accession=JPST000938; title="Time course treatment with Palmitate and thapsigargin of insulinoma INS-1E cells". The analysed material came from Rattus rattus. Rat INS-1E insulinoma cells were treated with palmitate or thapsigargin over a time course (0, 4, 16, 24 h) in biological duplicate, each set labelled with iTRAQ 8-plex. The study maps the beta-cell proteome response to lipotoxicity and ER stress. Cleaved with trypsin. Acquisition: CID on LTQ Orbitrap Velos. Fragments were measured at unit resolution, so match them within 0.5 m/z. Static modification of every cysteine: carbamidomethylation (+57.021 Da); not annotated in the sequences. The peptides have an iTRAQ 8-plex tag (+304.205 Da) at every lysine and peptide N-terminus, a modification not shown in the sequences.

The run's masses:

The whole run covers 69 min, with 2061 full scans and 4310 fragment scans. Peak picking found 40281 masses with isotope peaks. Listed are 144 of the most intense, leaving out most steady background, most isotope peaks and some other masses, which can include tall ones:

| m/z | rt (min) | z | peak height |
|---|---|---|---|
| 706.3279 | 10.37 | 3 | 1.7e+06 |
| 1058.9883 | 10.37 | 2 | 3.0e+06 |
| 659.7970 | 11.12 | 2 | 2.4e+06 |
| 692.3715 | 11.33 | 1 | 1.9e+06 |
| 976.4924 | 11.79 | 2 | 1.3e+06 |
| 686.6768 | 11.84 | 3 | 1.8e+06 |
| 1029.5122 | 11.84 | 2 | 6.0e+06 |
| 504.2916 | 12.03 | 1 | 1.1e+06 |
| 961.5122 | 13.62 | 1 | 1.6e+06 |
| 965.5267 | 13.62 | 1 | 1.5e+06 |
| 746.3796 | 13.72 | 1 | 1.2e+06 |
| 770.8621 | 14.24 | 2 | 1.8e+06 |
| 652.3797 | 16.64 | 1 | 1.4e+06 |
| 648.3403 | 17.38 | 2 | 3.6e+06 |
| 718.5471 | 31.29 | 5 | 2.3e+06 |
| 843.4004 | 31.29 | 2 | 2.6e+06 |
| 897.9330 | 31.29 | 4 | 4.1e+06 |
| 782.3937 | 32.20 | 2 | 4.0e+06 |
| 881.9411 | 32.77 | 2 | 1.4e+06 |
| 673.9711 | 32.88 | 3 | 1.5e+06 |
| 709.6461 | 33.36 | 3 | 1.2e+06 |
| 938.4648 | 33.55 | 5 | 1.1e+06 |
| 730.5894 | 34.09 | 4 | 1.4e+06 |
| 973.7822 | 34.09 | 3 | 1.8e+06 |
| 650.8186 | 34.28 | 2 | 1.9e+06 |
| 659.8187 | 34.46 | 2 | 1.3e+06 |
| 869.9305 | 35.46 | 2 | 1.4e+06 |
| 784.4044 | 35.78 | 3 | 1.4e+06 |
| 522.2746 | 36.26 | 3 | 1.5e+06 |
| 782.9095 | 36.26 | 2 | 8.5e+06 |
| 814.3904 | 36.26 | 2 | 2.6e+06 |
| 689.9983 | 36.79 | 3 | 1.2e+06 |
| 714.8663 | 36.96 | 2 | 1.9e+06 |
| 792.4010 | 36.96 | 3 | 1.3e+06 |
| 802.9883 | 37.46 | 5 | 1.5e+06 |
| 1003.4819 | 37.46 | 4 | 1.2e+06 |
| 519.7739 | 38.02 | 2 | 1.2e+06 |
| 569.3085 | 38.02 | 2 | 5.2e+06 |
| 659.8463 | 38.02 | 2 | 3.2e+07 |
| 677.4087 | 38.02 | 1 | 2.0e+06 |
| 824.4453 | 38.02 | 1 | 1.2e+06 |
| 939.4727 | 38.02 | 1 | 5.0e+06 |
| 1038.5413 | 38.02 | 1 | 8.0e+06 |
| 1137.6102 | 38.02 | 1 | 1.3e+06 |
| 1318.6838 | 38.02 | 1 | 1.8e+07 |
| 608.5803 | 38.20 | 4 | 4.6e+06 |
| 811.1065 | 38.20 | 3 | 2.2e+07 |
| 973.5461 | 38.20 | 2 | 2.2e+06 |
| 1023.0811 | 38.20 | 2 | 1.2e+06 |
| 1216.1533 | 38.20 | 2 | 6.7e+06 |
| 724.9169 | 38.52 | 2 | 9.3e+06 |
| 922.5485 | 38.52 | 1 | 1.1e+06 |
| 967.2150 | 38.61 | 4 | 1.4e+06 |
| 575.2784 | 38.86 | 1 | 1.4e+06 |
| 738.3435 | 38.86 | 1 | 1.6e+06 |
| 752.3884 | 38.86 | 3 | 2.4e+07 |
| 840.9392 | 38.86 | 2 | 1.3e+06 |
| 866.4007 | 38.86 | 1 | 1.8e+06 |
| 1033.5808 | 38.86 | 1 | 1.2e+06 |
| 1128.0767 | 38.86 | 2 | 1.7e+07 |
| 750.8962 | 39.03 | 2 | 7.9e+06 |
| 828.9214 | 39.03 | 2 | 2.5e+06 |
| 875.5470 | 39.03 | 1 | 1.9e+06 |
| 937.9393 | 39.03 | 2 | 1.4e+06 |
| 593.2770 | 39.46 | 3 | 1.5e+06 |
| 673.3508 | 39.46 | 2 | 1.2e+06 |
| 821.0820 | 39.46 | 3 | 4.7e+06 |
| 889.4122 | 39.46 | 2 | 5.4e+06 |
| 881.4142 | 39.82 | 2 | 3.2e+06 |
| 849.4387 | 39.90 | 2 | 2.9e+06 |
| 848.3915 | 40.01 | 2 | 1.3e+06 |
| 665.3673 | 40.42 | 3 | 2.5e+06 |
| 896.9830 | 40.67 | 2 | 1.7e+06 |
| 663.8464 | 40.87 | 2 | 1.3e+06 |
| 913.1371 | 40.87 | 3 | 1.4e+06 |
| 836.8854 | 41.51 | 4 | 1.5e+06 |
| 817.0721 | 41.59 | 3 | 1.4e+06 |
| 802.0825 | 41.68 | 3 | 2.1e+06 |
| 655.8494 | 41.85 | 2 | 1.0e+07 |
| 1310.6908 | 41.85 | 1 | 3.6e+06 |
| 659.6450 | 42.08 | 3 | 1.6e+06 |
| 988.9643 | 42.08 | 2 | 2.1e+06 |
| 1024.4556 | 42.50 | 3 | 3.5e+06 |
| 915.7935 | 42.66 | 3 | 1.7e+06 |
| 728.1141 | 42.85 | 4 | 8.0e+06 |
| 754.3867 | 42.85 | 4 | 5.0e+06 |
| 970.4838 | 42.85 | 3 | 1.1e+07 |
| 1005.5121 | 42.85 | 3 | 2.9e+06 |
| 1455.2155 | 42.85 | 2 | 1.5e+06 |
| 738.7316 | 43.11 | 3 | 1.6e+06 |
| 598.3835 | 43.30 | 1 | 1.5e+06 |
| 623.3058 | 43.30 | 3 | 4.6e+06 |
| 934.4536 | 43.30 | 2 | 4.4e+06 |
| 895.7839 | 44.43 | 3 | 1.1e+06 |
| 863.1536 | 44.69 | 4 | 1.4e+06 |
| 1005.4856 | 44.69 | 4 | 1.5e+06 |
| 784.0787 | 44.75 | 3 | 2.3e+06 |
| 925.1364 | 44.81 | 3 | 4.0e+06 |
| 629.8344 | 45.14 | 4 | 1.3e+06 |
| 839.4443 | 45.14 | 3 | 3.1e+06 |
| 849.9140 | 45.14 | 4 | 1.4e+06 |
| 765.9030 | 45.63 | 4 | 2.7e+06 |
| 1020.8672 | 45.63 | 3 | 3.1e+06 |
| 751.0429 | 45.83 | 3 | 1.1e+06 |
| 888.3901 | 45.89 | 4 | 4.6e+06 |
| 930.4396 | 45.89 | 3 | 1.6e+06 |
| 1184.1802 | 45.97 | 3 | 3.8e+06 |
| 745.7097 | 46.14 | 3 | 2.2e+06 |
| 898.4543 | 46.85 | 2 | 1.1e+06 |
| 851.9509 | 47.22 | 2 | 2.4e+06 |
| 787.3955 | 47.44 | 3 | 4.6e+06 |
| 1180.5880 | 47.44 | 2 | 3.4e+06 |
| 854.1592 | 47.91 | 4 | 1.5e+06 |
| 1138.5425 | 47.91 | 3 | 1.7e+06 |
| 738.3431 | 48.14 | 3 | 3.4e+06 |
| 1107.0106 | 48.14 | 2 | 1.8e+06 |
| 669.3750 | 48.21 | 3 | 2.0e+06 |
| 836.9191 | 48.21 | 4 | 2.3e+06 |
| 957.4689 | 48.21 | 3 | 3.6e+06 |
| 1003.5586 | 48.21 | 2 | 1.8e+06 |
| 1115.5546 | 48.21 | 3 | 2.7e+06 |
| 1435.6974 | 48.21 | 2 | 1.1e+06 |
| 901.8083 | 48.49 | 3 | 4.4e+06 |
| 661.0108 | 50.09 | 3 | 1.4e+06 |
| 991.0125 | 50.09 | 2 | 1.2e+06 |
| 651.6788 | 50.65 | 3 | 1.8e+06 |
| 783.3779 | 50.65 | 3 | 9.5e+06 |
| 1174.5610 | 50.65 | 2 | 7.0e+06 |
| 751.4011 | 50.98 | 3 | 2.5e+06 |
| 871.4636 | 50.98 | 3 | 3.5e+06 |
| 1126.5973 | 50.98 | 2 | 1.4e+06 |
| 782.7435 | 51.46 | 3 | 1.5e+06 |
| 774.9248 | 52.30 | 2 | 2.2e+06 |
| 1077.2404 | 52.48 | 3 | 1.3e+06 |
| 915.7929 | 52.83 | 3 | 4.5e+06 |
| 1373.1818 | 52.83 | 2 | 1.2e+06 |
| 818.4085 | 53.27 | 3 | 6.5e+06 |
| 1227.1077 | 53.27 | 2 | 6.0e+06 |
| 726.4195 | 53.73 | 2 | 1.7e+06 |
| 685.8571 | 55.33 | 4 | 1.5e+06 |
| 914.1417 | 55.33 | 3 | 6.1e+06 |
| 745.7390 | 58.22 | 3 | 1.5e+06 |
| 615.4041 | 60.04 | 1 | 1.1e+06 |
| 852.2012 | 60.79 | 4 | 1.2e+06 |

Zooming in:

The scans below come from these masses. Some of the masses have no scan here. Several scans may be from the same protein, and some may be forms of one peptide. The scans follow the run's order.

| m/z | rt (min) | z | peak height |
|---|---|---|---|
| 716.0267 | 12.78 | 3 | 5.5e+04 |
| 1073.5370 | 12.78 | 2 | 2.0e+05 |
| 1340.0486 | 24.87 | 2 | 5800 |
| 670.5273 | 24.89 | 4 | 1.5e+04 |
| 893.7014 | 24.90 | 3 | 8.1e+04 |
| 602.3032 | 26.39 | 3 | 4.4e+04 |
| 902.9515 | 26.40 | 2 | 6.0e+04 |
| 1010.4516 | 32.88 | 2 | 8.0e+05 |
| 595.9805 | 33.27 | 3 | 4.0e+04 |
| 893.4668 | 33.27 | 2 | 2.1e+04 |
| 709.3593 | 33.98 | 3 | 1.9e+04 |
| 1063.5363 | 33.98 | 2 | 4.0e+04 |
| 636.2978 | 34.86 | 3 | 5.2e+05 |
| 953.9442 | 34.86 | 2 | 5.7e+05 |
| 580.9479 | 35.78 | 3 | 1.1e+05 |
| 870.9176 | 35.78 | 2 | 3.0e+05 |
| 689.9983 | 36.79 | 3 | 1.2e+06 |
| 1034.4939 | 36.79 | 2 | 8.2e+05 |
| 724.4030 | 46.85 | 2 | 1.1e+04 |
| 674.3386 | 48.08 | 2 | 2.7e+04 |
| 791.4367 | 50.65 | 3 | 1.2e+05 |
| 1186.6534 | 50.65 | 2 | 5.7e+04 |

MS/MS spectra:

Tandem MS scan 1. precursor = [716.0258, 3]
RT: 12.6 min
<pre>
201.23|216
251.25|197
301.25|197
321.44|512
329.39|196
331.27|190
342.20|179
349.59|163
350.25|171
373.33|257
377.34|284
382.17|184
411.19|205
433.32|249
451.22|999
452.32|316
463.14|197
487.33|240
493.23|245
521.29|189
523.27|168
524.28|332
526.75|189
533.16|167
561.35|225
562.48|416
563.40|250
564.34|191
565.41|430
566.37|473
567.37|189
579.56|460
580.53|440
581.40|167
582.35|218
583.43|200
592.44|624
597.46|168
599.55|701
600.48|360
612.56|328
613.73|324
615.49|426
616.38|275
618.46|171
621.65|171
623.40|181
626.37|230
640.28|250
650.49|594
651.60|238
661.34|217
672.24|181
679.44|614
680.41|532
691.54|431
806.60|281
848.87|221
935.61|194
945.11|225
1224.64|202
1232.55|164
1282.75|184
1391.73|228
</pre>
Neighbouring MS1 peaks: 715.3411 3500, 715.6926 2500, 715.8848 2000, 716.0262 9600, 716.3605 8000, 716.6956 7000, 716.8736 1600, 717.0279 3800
Peptide candidates:
1. SAEVDSDDTGGSAAQK (prob. 99%)
Source protein: Kinesin-1 heavy chain (Kif5b, Q2PQA9, Rattus norvegicus)
Fragment ions: 433.32 is y1-18 or y6(2+), 451.22 is y1, 452.32 is y1 M+1, 562.48 is b8(2+), 579.56 is y2, 592.44 is b3, 618.46 is y10-18(2+), 650.49 is y3, 651.60 is y3 M+1, 691.54 is b4, 806.60 is b5, 848.87 is b15(2+), 1224.64 is b9

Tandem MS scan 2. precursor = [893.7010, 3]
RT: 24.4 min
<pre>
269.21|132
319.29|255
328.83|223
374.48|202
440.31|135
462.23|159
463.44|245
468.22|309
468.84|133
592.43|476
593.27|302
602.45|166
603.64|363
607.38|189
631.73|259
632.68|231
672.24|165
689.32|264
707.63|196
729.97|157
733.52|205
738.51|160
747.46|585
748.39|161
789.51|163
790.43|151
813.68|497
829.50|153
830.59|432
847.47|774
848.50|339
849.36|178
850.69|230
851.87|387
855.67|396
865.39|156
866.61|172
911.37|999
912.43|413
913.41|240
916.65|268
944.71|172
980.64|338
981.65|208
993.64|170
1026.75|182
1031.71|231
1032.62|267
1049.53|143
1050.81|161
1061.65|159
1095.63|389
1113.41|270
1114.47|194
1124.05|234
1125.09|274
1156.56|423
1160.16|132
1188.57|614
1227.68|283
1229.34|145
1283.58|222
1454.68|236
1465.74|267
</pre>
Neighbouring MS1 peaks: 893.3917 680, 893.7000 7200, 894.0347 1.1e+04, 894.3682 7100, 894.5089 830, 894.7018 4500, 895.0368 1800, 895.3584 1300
Peptide candidates:
1. YYM(ox)SDDISRDSDGM(ox)DEQCR (prob. 99%)
Source protein: Transcriptional regulator ATRX (Atrx, A0A8I6GFB1, Rattus norvegicus)
Fragment ions: 440.31 is a1, 463.44 is y3, 468.22 is b1, 592.43 is y4, 603.64 is a2, 689.32 is y5-18, 707.63 is y5, 847.47 is b4-18, 848.50 is b4-18 M+1, 850.69 is y14(2+), 865.39 is b4, 911.37 is y7, 912.43 is y7 M+1, 980.64 is b5, 981.65 is b5 M+1, 1026.75 is y8, 1095.63 is b6, 1113.41 is y9, 1114.47 is y9 M+1, 1454.68 is y12-17

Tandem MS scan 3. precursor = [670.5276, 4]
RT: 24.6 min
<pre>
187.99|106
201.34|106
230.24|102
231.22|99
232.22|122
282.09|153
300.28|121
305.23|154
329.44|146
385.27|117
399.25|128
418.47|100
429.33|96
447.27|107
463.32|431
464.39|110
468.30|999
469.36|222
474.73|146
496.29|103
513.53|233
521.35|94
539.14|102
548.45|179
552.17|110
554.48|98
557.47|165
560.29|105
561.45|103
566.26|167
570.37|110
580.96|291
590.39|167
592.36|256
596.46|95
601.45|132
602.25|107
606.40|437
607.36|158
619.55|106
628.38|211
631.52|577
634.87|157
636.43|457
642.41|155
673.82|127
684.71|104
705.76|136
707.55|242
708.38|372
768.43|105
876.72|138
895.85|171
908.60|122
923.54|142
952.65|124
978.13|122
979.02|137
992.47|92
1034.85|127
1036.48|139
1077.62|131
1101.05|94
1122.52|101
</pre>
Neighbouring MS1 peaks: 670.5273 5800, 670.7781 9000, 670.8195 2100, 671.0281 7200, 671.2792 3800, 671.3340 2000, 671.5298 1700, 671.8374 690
Same neutral mass as scan 2, at another charge and at about the same time. Recurring here: scan 2's b1, y3, y4 and y5.
Peptide candidates:
1. YYM(ox)SDDISRDSDGM(ox)DEQCR (prob. 90%)
Source protein: Transcriptional regulator ATRX (Atrx, A0A8I6GFB1, Rattus norvegicus)
Fragment ions: 463.32 is y3, 464.39 is y3 M+1, 468.30 is b1, 469.36 is b1 M+1, 557.47 is y9(2+), 592.36 is y4, 631.52 is b2, 707.55 is y5, 1077.62 is b6-18

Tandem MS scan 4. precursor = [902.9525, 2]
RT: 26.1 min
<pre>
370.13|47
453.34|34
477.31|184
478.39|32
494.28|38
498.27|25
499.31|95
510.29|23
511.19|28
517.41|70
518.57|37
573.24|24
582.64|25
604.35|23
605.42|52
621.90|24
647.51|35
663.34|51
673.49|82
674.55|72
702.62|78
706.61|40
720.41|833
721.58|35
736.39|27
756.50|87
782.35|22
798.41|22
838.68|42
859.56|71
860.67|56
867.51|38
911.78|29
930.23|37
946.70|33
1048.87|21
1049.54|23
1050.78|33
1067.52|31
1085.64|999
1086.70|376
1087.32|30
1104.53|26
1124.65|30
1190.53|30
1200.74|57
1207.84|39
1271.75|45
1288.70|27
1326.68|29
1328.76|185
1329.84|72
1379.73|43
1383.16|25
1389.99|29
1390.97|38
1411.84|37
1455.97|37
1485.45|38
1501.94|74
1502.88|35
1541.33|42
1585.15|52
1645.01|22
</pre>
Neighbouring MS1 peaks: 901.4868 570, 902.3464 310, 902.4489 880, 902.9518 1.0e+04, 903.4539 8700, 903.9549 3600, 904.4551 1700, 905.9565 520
Peptide candidates:
1. GDGADPEGEGVTLQR (prob. 99%)
Source protein: Large neutral amino acids transporter small subunit 1 (Slc7a5, Q63016, Rattus norvegicus)
Fragment ions: 477.31 is b2, 478.39 is b2 M+1, 499.31 is y4-18, 517.41 is y4, 605.42 is b4, 673.49 is y6, 720.41 is b5, 721.58 is b5 M+1, 859.56 is y8, 1085.64 is y10, 1086.70 is y10 M+1, 1200.74 is y11, 1271.75 is y12, 1288.70 is b11, 1328.76 is y13, 1329.84 is y13 M+1

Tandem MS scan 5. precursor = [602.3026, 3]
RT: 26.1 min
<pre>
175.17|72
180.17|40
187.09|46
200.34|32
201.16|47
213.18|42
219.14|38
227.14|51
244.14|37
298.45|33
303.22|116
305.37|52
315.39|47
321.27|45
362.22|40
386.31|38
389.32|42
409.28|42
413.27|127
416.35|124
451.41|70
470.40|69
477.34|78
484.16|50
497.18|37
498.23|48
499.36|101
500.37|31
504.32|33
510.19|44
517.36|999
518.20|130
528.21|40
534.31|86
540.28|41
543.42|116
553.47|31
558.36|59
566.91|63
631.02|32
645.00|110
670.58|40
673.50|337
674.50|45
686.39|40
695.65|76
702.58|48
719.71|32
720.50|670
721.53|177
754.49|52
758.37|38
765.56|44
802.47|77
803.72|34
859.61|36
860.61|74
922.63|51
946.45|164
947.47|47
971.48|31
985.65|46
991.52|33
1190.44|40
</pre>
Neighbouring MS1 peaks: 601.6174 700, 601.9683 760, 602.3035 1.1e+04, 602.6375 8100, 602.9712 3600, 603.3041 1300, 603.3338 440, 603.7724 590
The same neutral mass as scan 4, at another charge and at about the same time. Shared peaks include scan 4's b2, b5, y4, y6 and y8.
Peptide candidates:
1. GDGADPEGEGVTLQR (prob. 99%)
Source protein: Large neutral amino acids transporter small subunit 1 (Slc7a5, Q63016, Rattus norvegicus)
Fragment ions: 175.17 is y1, 303.22 is y2, 362.22 is b1, 416.35 is y3, 477.34 is b2, 499.36 is y4-18, 517.36 is y4, 518.20 is y4 M+1, 534.31 is b3, 543.42 is y10(2+), 566.91 is b9(2+), 645.00 is b11(2+), 673.50 is y6, 674.50 is y6 M+1, 720.50 is b5, 721.53 is b5 M+1, 802.47 is y7, 859.61 is y8, 946.45 is b7, 947.47 is b7 M+1, 971.48 is y9-17

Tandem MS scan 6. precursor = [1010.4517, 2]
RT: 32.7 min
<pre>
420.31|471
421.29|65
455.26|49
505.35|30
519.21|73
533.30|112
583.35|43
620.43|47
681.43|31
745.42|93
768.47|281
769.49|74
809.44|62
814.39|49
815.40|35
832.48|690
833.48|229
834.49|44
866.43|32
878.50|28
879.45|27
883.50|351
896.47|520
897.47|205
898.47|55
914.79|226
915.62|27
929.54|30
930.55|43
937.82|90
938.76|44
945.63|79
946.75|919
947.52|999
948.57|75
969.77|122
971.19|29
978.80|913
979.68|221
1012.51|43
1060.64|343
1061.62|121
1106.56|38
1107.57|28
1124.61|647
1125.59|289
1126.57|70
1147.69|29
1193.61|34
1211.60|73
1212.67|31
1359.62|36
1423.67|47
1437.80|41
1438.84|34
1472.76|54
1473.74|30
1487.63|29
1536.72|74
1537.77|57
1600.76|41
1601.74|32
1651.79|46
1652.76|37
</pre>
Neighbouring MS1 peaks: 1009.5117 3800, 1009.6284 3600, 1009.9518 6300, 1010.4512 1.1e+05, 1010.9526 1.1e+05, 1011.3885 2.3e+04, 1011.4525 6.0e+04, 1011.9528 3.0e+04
Peptide candidates:
1. DISM(ox)EIDSPENM(diox)MR (prob. 50%)
2. DISM(ox)EIDSPENMM(diox)R (prob. 40%)
The site of the modification is ambiguous.
Source protein: Coiled-coil domain containing 6 (Ccdc6, D4AEK9, Rattus norvegicus)
Fragment ions for the leading candidate: 420.31 is b1, 421.29 is b1 M+1, 505.35 is a2, 533.30 is b2, 583.35 is y4, 620.43 is b3, 809.44 is y6, 896.47 is b5 or y7, 1124.61 is y9 or b7, 1193.61 is b8-18, 1211.60 is b8, 1212.67 is b8 M+1, 1437.80 is b10, 1438.84 is b10 M+1, 1487.63 is y12, 1600.76 is y13, 1601.74 is y13 M+1

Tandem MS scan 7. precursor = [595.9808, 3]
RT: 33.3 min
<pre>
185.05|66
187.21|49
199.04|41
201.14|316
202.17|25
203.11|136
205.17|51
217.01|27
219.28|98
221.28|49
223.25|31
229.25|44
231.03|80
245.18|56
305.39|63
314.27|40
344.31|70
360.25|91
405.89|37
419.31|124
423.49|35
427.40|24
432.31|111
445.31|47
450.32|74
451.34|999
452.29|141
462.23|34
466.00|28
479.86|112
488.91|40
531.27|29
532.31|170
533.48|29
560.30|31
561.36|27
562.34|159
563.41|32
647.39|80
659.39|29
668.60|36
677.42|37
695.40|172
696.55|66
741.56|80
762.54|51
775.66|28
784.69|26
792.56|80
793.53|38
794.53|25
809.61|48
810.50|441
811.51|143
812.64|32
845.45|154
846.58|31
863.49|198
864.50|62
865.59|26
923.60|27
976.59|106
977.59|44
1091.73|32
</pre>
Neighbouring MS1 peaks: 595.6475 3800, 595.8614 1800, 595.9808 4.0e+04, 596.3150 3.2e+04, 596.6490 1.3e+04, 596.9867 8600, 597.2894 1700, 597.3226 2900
Peptide candidates:
1. NLDDTIDDEK (prob. 99%)
Source protein: Polyadenylate-binding protein (Pabpc4, G3V9N0, Rattus norvegicus)
Fragment ions: 419.31 is b1, 432.31 is b5(2+), 451.34 is y1, 452.29 is y1 M+1, 462.23 is y5(2+), 479.86 is b6-18(2+), 488.91 is b6(2+), 532.31 is b2, 533.48 is b2 M+1, 562.34 is y2-18, 647.39 is b3, 659.39 is b9-18(2+), 677.42 is y3-18, 695.40 is y3, 696.55 is y3 M+1, 762.54 is b4, 810.50 is y4, 811.51 is y4 M+1, 845.45 is b5-18, 846.58 is b5-18 M+1, 863.49 is b5, 864.50 is b5 M+1, 923.60 is y5, 976.59 is b6, 977.59 is b6 M+1, 1091.73 is b7

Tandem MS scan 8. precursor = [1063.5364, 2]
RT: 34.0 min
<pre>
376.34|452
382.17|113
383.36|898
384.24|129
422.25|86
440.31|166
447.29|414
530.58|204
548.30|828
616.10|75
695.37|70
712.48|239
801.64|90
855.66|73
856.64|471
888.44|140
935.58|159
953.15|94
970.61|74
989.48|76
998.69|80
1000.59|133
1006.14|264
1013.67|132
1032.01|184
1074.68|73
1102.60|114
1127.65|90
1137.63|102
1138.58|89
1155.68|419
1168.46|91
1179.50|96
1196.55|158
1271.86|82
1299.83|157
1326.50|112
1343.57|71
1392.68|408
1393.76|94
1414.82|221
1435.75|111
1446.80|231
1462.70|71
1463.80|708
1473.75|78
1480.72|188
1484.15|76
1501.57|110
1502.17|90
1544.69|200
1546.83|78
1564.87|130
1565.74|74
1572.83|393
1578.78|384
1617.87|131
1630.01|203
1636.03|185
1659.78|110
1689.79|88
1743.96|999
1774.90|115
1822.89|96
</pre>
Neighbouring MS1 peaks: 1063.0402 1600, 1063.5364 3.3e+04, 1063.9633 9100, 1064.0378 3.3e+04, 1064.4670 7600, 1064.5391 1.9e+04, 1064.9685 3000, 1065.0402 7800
Peptide candidates:
1. AATPPNPSSTADSAGNPVAP (prob. 99%)
Source protein: BAG family molecular chaperone regulator 3 (Bag3, A6IA08, Rattus norvegicus)
Fragment ions: 376.34 is b1, 383.36 is y4, 384.24 is y4 M+1, 447.29 is b2, 548.30 is b3, 695.37 is y8-17, 712.48 is y8, 856.64 is b6, 935.58 is b7-18, 1127.65 is b9, 1299.83 is b11, 1414.82 is b12, 1473.75 is a13, 1572.83 is b14, 1578.78 is y17, 1630.01 is b15, 1743.96 is b16

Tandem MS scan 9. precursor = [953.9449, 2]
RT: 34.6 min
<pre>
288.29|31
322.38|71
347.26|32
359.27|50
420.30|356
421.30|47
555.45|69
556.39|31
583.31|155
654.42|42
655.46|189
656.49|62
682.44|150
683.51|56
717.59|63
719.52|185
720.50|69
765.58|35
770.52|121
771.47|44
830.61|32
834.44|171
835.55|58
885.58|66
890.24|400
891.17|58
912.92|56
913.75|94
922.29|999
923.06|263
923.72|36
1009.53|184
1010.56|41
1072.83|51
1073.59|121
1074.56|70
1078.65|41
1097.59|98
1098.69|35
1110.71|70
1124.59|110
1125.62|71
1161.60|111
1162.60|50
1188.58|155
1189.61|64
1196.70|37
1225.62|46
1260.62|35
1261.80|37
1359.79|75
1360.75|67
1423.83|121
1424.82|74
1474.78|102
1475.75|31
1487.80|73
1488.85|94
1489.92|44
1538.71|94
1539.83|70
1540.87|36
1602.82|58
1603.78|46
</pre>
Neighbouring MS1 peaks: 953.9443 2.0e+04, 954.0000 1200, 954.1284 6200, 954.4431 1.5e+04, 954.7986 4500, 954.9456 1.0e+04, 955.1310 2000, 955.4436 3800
Peptide candidates:
1. DYVM(ox)EDDVNM(ox)AIR (prob. 99%)
Source protein: DNA replication licensing factor MCM2 (Mcm2, D3ZP96, Rattus norvegicus)
Fragment ions: 288.29 is y2, 359.27 is y3, 420.30 is b1, 421.30 is b1 M+1, 555.45 is a2, 583.31 is b2, 654.42 is a3, 682.44 is b3, 683.51 is b3 M+1, 719.52 is y6, 720.50 is y6 M+1, 834.44 is y7, 835.55 is y7 M+1, 1073.59 is b6, 1074.56 is b6 M+1, 1078.65 is y9, 1188.58 is b7, 1189.61 is b7 M+1, 1225.62 is y10, 1487.80 is y12, 1602.82 is b11-17, 1603.78 is b11-17 M+1

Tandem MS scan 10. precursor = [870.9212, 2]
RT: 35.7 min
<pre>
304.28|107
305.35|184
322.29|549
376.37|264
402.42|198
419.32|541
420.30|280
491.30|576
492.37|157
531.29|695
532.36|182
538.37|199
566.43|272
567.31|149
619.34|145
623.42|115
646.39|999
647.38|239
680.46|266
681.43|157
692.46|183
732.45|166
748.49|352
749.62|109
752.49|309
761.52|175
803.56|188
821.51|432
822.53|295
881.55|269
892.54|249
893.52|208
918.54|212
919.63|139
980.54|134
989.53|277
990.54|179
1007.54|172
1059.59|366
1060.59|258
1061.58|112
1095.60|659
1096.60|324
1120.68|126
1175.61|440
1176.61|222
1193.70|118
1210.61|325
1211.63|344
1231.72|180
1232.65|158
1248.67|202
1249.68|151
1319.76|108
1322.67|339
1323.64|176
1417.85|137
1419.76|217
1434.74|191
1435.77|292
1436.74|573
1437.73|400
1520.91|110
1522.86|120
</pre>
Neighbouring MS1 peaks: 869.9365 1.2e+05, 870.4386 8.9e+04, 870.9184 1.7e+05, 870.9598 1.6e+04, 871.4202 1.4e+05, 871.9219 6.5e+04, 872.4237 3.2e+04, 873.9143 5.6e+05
Peptide candidates:
1. NFGEEVDDENLR (prob. 99%)
Source protein: Polyadenylate-binding protein (Pabpc4, G3V9N0, Rattus norvegicus)
Fragment ions: 402.42 is y3, 419.32 is b1, 531.29 is y4, 532.36 is y4 M+1, 538.37 is a2, 566.43 is b2, 623.42 is b3, 646.39 is y5, 647.38 is y5 M+1, 752.49 is b4, 761.52 is y6, 881.55 is b5, 980.54 is b6, 989.53 is y8, 990.54 is y8 M+1, 1095.60 is b7, 1096.60 is b7 M+1, 1175.61 is y10, 1176.61 is y10 M+1, 1193.70 is b8-17, 1210.61 is b8, 1322.67 is y11, 1323.64 is y11 M+1, 1435.77 is b10-18

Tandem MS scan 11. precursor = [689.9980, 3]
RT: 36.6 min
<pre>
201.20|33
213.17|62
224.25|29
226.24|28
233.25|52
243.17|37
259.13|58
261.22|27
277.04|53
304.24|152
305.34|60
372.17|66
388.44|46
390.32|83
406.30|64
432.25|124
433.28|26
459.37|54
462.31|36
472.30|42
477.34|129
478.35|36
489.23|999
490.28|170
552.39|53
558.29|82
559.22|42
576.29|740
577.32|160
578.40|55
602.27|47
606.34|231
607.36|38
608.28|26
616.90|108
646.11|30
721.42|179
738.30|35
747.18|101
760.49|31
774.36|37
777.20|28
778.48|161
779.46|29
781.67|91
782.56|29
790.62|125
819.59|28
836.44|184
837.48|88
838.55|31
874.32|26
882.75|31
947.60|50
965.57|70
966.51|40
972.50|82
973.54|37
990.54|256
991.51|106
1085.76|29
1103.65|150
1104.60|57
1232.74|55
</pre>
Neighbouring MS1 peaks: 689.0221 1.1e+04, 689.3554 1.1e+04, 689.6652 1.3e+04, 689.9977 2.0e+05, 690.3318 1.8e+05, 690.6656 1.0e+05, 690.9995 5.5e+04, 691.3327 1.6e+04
Peptide candidates:
1. TAEDGPDLEM(ox)LSGQER (prob. 99%)
Source protein: Peptidyl-prolyl cis-trans isomerase FKBP8 (Fkbp8, Q3B7U9, Rattus norvegicus)
Fragment ions: 304.24 is y2, 406.30 is b1, 432.25 is y3, 433.28 is y3 M+1, 459.37 is b2-18, 472.30 is y4-17, 477.34 is b2, 478.35 is b2 M+1, 489.23 is y4, 490.28 is y4 M+1, 552.39 is b8(2+), 558.29 is y5-18, 576.29 is y5, 577.32 is y5 M+1, 606.34 is b3, 607.36 is b3 M+1, 616.90 is b9(2+), 721.42 is b4, 747.18 is b11(2+), 760.49 is b5-18, 778.48 is b5, 779.46 is b5 M+1, 781.67 is b12-18(2+), 790.62 is b12(2+), 836.44 is y7, 837.48 is y7 M+1, 965.57 is y8, 966.51 is y8 M+1, 972.50 is b7-18, 973.54 is b7-18 M+1, 990.54 is b7, 991.51 is b7 M+1, 1103.65 is b8, 1104.60 is b8 M+1, 1232.74 is b9

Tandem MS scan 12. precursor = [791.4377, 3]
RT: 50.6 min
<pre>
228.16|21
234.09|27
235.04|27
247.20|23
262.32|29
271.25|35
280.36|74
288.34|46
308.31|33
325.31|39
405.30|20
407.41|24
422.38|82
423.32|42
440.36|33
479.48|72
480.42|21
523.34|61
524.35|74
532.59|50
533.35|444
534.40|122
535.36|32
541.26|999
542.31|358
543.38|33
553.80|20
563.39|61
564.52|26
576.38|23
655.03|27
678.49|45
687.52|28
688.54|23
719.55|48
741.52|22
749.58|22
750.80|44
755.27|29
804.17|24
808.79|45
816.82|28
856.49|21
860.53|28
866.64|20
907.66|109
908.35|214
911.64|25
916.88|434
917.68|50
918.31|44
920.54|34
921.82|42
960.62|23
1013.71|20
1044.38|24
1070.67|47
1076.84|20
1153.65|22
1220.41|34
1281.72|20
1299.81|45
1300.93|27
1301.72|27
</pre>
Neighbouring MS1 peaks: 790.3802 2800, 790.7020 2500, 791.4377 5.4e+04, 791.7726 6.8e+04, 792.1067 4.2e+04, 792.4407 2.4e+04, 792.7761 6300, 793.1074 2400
Peptide candidates:
1. LDPHPELLPDLSSLPPINT (prob. 90%)
Source protein: Euchromatic histone lysine methyltransferase 2 (Ehmt2, A0ABK0L391, Rattus norvegicus)
Fragment ions: 234.09 is y2, 523.34 is y5-18, 533.35 is b2, 534.40 is b2 M+1, 541.26 is y5, 542.31 is y5 M+1, 741.52 is y7, 907.66 is b14-18(2+), 908.35 is b14-17(2+), 916.88 is b14(2+), 920.54 is y17(2+), 1013.71 is b16(2+), 1153.65 is y11

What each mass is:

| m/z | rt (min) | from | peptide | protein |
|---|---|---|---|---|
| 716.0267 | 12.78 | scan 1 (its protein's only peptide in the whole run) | SAEVDSDDTGGSAAQK | Kif5b (rests on one peptide) |
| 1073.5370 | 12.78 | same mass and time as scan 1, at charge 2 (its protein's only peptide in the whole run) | SAEVDSDDTGGSAAQK | Kif5b (rests on one peptide) |
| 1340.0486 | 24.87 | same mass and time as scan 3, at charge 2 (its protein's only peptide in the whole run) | YYM(ox)SDDISRDSDGM(ox)DEQCR | Atrx (rests on one peptide) |
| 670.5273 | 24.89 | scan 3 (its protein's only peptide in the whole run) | YYM(ox)SDDISRDSDGM(ox)DEQCR | Atrx (rests on one peptide) |
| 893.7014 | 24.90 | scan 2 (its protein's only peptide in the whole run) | YYM(ox)SDDISRDSDGM(ox)DEQCR | Atrx (rests on one peptide) |
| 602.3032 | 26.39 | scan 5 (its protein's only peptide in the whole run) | GDGADPEGEGVTLQR | Slc7a5 (rests on one peptide) |
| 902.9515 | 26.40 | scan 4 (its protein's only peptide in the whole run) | GDGADPEGEGVTLQR | Slc7a5 (rests on one peptide) |
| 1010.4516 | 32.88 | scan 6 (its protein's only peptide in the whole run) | DISM(ox)EIDSPENM(diox)MR (site uncertain) | Ccdc6 (rests on one peptide) |
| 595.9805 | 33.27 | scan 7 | NLDDTIDDEK | Pabpc4 |
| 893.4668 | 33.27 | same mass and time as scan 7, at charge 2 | NLDDTIDDEK | Pabpc4 |
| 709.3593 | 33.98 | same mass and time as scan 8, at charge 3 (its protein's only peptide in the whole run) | AATPPNPSSTADSAGNPVAP | Bag3 (rests on one peptide) |
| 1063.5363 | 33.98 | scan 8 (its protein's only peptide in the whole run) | AATPPNPSSTADSAGNPVAP | Bag3 (rests on one peptide) |
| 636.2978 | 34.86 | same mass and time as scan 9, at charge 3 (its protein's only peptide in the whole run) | DYVM(ox)EDDVNM(ox)AIR | Mcm2 (rests on one peptide) |
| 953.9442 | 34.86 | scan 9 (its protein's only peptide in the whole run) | DYVM(ox)EDDVNM(ox)AIR | Mcm2 (rests on one peptide) |
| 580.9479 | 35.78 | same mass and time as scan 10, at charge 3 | NFGEEVDDENLR | Pabpc4 |
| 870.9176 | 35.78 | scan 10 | NFGEEVDDENLR | Pabpc4 |
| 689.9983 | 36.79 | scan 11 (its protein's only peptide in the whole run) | TAEDGPDLEM(ox)LSGQER | Fkbp8 (rests on one peptide) |
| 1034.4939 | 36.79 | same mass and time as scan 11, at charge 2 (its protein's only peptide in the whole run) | TAEDGPDLEM(ox)LSGQER | Fkbp8 (rests on one peptide) |
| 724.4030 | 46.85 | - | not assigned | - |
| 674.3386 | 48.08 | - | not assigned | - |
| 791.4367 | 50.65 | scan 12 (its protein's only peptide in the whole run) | LDPHPELLPDLSSLPPINT | Ehmt2 (rests on one peptide) |
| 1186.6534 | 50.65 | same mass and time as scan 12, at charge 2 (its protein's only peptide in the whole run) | LDPHPELLPDLSSLPPINT | Ehmt2 (rests on one peptide) |

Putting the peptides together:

- Scans 7 and 10: 2 peptides of Polyadenylate-binding protein (Pabpc4, G3V9N0, Rattus norvegicus). These scans cover residues 197-208 and 300-309 of its 660 residues.